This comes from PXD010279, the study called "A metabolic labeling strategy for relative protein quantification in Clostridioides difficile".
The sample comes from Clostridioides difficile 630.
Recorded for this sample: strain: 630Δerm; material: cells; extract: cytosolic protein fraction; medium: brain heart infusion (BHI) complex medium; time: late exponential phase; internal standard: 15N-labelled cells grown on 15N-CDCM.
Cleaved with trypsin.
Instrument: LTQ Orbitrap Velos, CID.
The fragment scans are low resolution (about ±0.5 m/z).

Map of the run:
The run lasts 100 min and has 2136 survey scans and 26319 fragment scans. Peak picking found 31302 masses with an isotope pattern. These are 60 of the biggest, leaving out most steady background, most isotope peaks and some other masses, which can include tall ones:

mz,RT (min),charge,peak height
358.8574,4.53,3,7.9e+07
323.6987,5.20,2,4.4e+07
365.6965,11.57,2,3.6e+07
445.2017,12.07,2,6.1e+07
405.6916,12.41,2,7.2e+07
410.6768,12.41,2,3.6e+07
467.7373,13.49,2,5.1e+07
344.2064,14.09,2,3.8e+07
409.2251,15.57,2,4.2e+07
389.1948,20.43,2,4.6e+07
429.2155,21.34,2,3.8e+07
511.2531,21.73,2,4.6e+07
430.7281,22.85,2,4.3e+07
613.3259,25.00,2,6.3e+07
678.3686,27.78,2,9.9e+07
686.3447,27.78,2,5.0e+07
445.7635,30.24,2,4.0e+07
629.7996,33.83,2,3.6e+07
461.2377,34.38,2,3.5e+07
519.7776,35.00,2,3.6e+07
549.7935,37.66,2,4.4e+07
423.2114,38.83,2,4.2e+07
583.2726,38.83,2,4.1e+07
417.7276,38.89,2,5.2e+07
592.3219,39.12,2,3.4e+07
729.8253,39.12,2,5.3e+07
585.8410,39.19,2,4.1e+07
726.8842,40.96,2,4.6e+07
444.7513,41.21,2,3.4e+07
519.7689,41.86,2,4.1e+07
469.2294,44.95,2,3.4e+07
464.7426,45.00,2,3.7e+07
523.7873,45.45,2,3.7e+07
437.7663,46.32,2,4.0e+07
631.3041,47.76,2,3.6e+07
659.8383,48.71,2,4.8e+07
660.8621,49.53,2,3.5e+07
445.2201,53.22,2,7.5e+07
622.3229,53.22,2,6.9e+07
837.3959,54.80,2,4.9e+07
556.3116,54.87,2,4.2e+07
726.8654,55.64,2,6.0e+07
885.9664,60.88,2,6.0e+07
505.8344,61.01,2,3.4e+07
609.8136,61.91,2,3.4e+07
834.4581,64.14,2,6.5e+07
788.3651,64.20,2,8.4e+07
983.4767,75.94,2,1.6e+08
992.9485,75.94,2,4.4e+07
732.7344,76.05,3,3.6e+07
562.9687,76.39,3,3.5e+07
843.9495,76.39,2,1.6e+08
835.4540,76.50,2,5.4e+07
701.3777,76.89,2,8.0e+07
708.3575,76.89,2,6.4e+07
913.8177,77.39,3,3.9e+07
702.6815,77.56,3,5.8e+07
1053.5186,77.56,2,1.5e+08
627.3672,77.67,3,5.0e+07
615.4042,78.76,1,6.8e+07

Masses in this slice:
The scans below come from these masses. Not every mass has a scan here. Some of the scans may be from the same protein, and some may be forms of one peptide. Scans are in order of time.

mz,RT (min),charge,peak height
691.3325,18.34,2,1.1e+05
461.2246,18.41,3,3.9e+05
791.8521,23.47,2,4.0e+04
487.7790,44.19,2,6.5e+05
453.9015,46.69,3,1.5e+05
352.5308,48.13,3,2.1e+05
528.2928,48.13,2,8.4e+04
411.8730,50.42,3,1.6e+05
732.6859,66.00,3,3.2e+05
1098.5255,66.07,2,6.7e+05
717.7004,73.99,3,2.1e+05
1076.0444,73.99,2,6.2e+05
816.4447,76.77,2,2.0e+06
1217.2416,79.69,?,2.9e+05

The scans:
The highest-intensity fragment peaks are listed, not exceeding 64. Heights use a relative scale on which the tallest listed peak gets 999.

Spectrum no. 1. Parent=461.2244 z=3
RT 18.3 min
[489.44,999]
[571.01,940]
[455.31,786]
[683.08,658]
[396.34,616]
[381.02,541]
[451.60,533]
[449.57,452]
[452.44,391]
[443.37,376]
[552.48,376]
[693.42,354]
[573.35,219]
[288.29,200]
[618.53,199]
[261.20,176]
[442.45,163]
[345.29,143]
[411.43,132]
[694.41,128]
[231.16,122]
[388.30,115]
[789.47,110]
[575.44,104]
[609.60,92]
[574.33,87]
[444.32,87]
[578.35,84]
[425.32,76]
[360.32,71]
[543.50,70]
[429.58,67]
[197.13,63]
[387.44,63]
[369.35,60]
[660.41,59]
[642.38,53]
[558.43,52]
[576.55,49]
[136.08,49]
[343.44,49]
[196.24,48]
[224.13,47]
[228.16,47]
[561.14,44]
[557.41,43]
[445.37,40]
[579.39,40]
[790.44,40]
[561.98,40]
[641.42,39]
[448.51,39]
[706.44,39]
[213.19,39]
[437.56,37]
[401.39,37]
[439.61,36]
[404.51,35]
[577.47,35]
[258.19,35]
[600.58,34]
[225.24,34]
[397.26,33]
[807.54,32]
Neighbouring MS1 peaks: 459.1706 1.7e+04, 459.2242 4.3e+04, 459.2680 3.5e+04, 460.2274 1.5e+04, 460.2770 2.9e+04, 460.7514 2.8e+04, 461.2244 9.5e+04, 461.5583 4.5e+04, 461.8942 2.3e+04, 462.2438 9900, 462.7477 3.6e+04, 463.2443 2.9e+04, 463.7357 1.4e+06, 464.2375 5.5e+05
Possible identities: {"QLYGESEGKENK": "99%"}
From: Glucose-6-phosphate isomerase (pgi, Q180C9)
Identified fragments:
- 136.08: imm. Y
- 224.13: b2-18
- 261.20: y2
- 288.29: y5^2+
- 381.02: y10^3+
- 396.34: y7^2+
- 455.31: parent-18^3+
- 489.44: y9^2+
- 552.48: b10-18^2+
- 571.01: y10^2+
- 573.35: b5-18
- 574.33: b5-18 isotope
- 575.44: y5
- 576.55: y5 isotope
- 618.53: b11^2+ or y11-18^2+
- 807.54: b7

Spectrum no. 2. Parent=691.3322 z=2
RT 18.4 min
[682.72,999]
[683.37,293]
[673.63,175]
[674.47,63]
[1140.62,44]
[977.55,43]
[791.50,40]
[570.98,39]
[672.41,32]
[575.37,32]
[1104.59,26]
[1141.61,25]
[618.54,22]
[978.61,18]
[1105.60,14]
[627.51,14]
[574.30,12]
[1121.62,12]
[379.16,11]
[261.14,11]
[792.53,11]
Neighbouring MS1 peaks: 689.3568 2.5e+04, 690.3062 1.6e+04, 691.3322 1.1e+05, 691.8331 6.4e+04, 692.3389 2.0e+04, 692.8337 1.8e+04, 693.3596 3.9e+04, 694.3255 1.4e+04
Same neutral mass as scan 1, in a different charge state and at about the same time. Recurring here: that scan's y2, y5 and y10^2+.
Possible identities: {"QLYGESEGKENK": "99%"}
From: Glucose-6-phosphate isomerase (pgi, Q180C9)
Identified fragments:
- 261.14: y2
- 570.98: y10^2+
- 574.30: b5-17
- 575.37: y5
- 682.72: parent-18^2+
- 791.50: y7
- 792.53: y7 isotope
- 977.55: y9
- 978.61: y9 isotope
- 1104.59: b10-17
- 1105.60: b10-17 isotope
- 1121.62: b10
- 1140.62: y10
- 1141.61: y10 isotope

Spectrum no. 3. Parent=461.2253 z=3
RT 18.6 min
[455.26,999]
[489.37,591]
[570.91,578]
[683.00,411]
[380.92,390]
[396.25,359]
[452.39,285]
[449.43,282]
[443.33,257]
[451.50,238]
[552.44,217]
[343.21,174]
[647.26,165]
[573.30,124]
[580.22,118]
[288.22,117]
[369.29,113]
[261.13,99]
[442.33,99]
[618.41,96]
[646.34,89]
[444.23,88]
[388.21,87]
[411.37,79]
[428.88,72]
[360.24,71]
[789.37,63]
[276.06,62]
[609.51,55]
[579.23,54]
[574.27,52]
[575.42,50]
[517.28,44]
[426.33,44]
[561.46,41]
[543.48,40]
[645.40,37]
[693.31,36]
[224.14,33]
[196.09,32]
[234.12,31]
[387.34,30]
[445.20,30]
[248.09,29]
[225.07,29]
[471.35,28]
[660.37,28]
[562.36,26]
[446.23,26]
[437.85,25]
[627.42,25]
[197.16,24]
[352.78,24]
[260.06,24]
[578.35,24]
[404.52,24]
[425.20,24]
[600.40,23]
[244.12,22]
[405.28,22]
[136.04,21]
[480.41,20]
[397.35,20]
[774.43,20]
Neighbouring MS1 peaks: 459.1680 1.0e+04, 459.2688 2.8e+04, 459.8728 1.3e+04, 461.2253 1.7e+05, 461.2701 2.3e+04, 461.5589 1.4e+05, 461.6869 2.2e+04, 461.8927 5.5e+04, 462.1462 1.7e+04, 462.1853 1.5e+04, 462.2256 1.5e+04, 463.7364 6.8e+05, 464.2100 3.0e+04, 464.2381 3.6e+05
The same precursor as scan 1 and at about the same time. Recurring here: scan 1's y2, y5^2+, y7^2+, y9^2+, y10^2+ and y10^3+.
Possible identities: {"QLYGESEGKENK": "99%"}
From: Glucose-6-phosphate isomerase (pgi, Q180C9)
Identified fragments:
- 136.04: imm. Y
- 224.14: b2-18
- 261.13: y2
- 288.22: y5^2+
- 352.78: y6^2+
- 380.92: y10^3+
- 388.21: b3-17
- 396.25: y7^2+
- 455.26: parent-18^3+
- 489.37: y9^2+
- 552.44: b10-18^2+
- 570.91: y10^2+
- 573.30: b5-18
- 618.41: b11^2+ or y11-18^2+
- 627.42: y11^2+

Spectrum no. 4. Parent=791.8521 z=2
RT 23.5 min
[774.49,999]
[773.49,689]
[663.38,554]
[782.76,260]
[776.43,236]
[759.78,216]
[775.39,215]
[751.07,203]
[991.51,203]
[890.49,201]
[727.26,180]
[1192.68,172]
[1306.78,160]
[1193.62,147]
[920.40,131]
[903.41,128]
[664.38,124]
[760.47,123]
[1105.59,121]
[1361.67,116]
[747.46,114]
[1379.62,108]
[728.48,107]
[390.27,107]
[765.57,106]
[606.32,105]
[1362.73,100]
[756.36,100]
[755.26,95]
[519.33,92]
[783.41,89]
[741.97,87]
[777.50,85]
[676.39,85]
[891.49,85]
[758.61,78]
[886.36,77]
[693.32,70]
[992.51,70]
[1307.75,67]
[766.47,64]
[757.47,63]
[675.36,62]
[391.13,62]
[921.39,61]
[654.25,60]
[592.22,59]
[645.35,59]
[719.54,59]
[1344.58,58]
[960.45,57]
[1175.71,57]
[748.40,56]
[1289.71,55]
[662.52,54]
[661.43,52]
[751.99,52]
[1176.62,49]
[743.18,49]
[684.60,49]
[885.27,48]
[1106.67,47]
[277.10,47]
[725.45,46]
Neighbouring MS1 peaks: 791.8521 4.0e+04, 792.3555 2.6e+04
Possible identities: {"M[+15.9949]ENSNTNLGSESVGK": "99%"}
From: Multidrug export protein MepA (CD630_09850, Q18AI5)
Identified fragments:
- 277.10: b2
- 390.27: y4
- 391.13: b3
- 519.33: y5
- 592.22: b5
- 606.32: y6
- 645.35: y7-18
- 663.38: y7
- 664.38: y7 isotope
- 675.36: b6-18
- 676.39: b6-17
- 693.32: b6
- 776.43: y8
- 777.50: y8 isotope
- 782.76: parent-18^2+
- 890.49: y9
- 891.49: y9 isotope
- 903.41: b8-17
- 920.40: b8
- 921.39: b8 isotope
- 960.45: b9-17
- 991.51: y10
- 992.51: y10 isotope
- 1105.59: y11
- 1106.67: y11 isotope
- 1192.68: y12
- 1193.62: y12 isotope
- 1289.71: y13-17
- 1306.78: y13
- 1307.75: y13 isotope
- 1361.67: b13-18
- 1362.73: b13-18 isotope
- 1379.62: b13

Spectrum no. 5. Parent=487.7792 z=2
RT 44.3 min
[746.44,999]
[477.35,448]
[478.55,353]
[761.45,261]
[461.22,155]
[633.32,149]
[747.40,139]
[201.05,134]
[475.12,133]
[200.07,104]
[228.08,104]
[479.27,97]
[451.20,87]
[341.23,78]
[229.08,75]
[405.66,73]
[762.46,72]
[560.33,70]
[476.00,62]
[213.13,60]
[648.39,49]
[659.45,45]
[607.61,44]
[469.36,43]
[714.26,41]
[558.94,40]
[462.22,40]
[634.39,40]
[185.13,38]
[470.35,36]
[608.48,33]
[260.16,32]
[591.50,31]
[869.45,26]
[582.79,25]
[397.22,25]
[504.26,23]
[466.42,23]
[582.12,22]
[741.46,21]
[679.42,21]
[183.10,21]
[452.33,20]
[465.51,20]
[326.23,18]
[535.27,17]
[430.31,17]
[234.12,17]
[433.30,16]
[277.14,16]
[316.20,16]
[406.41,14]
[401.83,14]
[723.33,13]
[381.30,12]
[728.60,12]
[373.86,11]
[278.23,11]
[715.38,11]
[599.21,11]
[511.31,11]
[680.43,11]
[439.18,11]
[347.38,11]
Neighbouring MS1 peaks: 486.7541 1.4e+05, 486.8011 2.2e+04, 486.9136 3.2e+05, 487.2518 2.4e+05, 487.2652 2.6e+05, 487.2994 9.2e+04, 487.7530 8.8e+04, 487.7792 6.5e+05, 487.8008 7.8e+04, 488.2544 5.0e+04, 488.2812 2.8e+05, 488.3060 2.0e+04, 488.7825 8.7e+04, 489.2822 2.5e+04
Possible identities: {"DISVNVISK": "99%"}
From: Glucose-6-phosphate isomerase (pgi, Q180C9)
Identified fragments:
- 201.05: a2
- 397.22: b4-18
- 560.33: y5
- 659.45: y6
- 741.46: b7
- 746.44: y7
- 747.40: y7 isotope

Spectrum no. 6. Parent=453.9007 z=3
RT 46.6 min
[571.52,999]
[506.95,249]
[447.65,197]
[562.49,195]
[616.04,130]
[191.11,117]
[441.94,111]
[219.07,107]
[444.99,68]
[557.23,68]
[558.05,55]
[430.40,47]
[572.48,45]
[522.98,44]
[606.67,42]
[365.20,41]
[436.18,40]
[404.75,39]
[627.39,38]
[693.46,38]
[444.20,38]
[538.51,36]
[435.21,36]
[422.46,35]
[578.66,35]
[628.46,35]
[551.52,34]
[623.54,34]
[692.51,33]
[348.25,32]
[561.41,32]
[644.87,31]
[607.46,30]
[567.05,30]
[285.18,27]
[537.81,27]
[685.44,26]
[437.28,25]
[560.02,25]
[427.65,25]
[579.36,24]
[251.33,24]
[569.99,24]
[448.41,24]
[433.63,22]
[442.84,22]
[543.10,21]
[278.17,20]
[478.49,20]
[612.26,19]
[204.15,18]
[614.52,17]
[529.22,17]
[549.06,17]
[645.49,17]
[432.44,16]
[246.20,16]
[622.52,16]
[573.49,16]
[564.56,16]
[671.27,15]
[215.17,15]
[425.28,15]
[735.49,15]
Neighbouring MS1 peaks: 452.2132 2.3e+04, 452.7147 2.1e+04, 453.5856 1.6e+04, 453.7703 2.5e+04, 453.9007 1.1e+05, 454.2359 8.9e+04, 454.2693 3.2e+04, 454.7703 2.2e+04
Possible identities: {"AFEGTLLAHTDGK": "99%"}
From: Glucose-6-phosphate isomerase (pgi, Q180C9)
Identified fragments:
- 191.11: a2
- 219.07: b2
- 348.25: b3
- 506.95: y10^2+
- 557.23: y5
- 562.49: y11-18^2+
- 571.52: y11^2+
- 644.87: y12^2+

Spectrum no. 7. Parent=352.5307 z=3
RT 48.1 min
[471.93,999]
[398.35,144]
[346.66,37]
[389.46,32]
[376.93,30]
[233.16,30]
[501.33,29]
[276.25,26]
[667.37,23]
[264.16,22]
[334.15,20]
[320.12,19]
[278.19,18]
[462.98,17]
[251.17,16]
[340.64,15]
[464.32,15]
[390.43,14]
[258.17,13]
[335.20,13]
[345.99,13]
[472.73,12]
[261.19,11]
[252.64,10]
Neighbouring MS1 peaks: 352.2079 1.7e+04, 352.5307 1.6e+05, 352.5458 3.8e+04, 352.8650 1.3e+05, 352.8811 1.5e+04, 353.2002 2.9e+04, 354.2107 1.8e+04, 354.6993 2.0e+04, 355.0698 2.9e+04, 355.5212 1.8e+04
Possible identities: {"IFKDYLEK": "99%"}
From: Glucose-6-phosphate isomerase (pgi, Q180C9)
Identified fragments:
- 233.16: a2
- 276.25: y2
- 346.66: parent-18^3+
- 398.35: y6^2+
- 471.93: y7^2+

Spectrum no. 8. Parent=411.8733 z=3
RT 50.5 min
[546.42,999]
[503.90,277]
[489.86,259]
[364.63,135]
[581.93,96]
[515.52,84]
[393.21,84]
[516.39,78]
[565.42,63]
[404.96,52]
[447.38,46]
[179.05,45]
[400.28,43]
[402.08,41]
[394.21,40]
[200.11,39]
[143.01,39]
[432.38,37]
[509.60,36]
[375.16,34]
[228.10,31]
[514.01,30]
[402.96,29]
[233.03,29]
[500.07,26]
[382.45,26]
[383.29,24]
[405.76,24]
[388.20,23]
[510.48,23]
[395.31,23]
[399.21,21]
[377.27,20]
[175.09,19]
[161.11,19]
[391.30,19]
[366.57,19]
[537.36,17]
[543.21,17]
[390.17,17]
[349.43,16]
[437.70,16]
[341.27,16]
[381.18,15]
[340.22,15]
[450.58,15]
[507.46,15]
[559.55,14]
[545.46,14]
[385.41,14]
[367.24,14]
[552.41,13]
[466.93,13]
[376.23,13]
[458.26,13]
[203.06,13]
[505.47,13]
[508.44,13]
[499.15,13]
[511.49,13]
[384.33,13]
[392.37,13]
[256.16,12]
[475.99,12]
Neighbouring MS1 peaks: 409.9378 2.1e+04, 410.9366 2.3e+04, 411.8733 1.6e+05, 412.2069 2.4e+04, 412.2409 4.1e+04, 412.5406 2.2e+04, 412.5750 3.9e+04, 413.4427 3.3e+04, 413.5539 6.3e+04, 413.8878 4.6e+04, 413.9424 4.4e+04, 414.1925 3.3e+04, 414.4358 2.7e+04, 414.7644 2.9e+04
Possible identities: {"AAIDMVSHSFR": "98%"}
From: Glucose-6-phosphate isomerase (pgi, Q180C9)
Identified fragments:
- 143.01: b2
- 228.10: a3
- 364.63: y9^3+
- 432.38: y7^2+
- 489.86: y8^2+
- 546.42: y4 or y9^2+
- 581.93: y10^2+

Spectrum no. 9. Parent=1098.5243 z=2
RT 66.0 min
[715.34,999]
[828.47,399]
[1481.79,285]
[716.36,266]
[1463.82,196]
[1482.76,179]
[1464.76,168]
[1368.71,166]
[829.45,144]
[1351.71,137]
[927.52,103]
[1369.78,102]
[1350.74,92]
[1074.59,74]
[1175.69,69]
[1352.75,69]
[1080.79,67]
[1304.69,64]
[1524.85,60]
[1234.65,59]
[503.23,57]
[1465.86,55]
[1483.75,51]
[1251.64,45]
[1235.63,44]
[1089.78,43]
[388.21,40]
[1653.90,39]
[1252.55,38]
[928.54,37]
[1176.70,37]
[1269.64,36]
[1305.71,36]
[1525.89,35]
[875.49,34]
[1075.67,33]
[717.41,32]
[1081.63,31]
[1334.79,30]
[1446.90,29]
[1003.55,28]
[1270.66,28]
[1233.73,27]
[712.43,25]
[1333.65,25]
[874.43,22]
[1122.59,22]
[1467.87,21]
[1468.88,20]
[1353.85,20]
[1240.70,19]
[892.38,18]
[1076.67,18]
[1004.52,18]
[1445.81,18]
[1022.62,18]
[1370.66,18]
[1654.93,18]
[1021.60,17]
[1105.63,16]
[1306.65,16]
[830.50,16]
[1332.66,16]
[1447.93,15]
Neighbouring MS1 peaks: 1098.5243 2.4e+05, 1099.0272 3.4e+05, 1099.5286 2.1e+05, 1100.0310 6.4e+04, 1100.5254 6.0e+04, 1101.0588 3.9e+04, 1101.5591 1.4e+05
Possible identities: {"QLATEEGYETFVIPDDVGGR": "99%"}
From: Glucose-6-phosphate isomerase (pgi, Q180C9)
Identified fragments:
- 388.21: y4
- 503.23: y5
- 712.43: b7-17
- 715.34: y7
- 716.36: y7 isotope
- 828.47: y8
- 829.45: y8 isotope
- 874.43: b8-18
- 875.49: b8-17
- 927.52: y9
- 928.54: y9 isotope
- 1003.55: b9-18
- 1074.59: y10
- 1075.67: y10 isotope
- 1089.78: parent-18^2+
- 1122.59: b10
- 1175.69: y11
- 1176.70: y11 isotope
- 1251.64: b11-18
- 1269.64: b11
- 1270.66: b11 isotope
- 1304.69: y12
- 1305.71: y12 isotope
- 1350.74: b12-18
- 1351.71: b12-17
- 1352.75: b12-17 isotope
- 1368.71: b12
- 1369.78: b12 isotope
- 1463.82: b13-18
- 1467.87: y13
- 1468.88: y13 isotope
- 1481.79: b13
- 1482.76: b13 isotope
- 1524.85: y14
- 1525.89: y14 isotope
- 1653.90: y15
- 1654.93: y15 isotope

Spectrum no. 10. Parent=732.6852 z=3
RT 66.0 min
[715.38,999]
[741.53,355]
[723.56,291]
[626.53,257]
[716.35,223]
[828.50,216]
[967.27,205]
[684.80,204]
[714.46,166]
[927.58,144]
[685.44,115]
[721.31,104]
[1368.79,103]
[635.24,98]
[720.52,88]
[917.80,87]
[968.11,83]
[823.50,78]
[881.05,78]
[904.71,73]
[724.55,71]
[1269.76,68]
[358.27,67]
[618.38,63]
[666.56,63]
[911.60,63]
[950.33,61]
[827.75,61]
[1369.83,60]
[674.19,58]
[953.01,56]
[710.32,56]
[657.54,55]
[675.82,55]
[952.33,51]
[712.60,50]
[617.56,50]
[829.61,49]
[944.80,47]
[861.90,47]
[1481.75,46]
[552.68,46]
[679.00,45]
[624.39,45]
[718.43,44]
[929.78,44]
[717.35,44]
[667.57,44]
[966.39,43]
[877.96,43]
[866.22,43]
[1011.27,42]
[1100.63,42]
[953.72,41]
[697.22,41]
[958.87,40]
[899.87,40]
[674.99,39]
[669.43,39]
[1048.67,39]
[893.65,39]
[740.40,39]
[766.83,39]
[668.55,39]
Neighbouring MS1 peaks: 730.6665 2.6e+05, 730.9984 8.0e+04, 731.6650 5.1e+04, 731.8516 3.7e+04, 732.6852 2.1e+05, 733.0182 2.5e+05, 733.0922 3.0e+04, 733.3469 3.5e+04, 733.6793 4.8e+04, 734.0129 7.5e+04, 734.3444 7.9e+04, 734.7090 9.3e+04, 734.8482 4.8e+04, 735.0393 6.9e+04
Same neutral mass as scan 9, at another charge and at about the same time. Recurring here: that scan's b11, b12, b13, y7, y8 and y9.
Possible identities: {"QLATEEGYETFVIPDDVGGR": "90%"}
From: Glucose-6-phosphate isomerase (pgi, Q180C9)
Identified fragments:
- 358.27: y7^2+
- 618.38: y6
- 626.53: b11-18^2+
- 635.24: b11^2+
- 684.80: b12^2+
- 715.38: y7
- 716.35: y7 isotope
- 741.53: b13^2+
- 828.50: y8
- 829.61: y8 isotope
- 927.58: y9
- 1269.76: b11
- 1368.79: b12
- 1369.83: b12 isotope
- 1481.75: b13

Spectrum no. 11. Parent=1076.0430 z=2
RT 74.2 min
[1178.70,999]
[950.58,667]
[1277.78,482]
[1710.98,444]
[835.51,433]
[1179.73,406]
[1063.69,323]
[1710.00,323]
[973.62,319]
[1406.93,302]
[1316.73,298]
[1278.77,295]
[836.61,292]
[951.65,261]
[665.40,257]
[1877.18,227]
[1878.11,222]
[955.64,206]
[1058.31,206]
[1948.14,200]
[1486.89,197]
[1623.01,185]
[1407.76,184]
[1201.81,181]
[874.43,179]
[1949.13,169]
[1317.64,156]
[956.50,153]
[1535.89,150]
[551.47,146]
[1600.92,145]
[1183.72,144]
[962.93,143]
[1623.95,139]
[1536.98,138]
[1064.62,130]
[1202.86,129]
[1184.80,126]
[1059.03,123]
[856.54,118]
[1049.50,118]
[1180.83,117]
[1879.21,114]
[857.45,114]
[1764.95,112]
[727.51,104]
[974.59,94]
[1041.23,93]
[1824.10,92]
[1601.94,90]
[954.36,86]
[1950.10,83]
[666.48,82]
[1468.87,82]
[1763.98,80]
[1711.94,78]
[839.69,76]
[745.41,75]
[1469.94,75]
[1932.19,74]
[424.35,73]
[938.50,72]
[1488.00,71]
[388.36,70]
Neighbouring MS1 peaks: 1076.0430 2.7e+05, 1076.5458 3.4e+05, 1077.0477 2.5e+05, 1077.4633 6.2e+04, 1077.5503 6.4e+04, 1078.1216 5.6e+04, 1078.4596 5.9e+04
Possible identities: {"NITISSEEVDLDGLNYLAGK": "99%"}
From: Glucose-6-phosphate isomerase (pgi, Q180C9)
Identified fragments:
- 388.36: y4
- 424.35: b4-18
- 551.47: y5
- 665.40: y6
- 666.48: y6 isotope
- 727.51: b7-18
- 745.41: b7
- 835.51: y8
- 836.61: y8 isotope
- 856.54: b8-18
- 874.43: b8
- 950.58: y9
- 951.65: y9 isotope
- 955.64: b9-18
- 962.93: y18^2+
- 973.62: b9
- 974.59: b9 isotope
- 1063.69: y10
- 1064.62: y10 isotope
- 1178.70: y11
- 1179.73: y11 isotope
- 1183.72: b11-18
- 1184.80: b11-18 isotope
- 1201.81: b11
- 1202.86: b11 isotope
- 1277.78: y12
- 1278.77: y12 isotope
- 1316.73: b12
- 1317.64: b12 isotope
- 1406.93: y13
- 1407.76: y13 isotope
- 1468.87: b14-18
- 1486.89: b14
- 1488.00: b14 isotope
- 1535.89: y14
- 1536.98: y14 isotope
- 1600.92: b15
- 1601.94: b15 isotope
- 1623.01: y15
- 1623.95: y15 isotope
- 1710.00: y16
- 1763.98: b16
- 1877.18: b17
- 1878.11: b17 isotope
- 1948.14: b18
- 1949.13: b18 isotope

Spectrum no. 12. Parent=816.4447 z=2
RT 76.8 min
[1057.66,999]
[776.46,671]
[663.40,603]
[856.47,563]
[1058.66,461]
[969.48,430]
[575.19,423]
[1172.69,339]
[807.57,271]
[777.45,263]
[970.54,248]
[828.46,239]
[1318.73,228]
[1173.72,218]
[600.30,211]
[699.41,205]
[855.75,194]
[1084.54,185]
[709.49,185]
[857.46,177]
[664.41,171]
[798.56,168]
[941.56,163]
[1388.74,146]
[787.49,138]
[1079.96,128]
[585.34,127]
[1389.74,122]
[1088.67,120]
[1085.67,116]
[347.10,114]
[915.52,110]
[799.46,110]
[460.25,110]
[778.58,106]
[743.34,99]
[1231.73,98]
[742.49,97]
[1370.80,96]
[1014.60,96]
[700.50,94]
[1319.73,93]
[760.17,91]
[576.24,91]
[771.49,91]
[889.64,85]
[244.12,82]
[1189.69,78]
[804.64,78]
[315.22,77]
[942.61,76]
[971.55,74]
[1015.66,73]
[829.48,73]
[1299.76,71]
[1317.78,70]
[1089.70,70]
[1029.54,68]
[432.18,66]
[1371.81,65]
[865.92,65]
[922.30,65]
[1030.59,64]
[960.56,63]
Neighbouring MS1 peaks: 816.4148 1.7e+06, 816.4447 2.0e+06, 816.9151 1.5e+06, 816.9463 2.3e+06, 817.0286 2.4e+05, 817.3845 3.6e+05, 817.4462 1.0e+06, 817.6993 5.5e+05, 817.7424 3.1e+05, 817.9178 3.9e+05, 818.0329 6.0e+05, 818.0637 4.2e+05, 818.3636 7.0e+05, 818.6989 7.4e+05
Possible identities: {"TGLGNTFLGWIDLPK": "90%"}
From: Glucose-6-phosphate isomerase (pgi, Q180C9)
Identified fragments:
- 244.12: y2 or a3
- 585.34: y5
- 771.49: y6
- 787.49: b8-17
- 804.64: b8
- 807.57: parent-18^2+
- 828.46: y7
- 829.48: y7 isotope
- 941.56: y8
- 942.61: y8 isotope
- 1029.54: b10-18
- 1088.67: y9
- 1089.70: y9 isotope
- 1172.69: y10-17
- 1173.72: y10-17 isotope
- 1189.69: y10
- 1370.80: b13-18
- 1388.74: b13
- 1389.74: b13 isotope

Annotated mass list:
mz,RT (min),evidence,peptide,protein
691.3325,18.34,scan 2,QLYGESEGKENK,pgi
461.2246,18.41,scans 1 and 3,QLYGESEGKENK,pgi
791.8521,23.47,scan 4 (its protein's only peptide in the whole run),M[+15.9949]ENSNTNLGSESVGK,Multidrug export protein MepA (Q18AI5) (rests on one peptide)
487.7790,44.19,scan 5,DISVNVISK,pgi
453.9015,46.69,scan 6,AFEGTLLAHTDGK,pgi
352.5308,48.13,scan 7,IFKDYLEK,pgi
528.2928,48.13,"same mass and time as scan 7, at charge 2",IFKDYLEK,pgi
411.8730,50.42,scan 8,AAIDMVSHSFR,pgi
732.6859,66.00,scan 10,QLATEEGYETFVIPDDVGGR,pgi
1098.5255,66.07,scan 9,QLATEEGYETFVIPDDVGGR,pgi
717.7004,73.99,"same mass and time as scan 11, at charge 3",NITISSEEVDLDGLNYLAGK,pgi
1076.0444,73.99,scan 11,NITISSEEVDLDGLNYLAGK,pgi
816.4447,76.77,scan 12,TGLGNTFLGWIDLPK,pgi
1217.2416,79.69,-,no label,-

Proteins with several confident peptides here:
- Scans 1, 2, 3, 5, 6, 7, 8, 9, 10, 11 and 12: 8 peptides of Glucose-6-phosphate isomerase (pgi, Q180C9). These scans cover residues 38-52, 90-100, 136-144, 157-164, 188-207, 286-297, 337-356 and 365-377 of its 449 residues.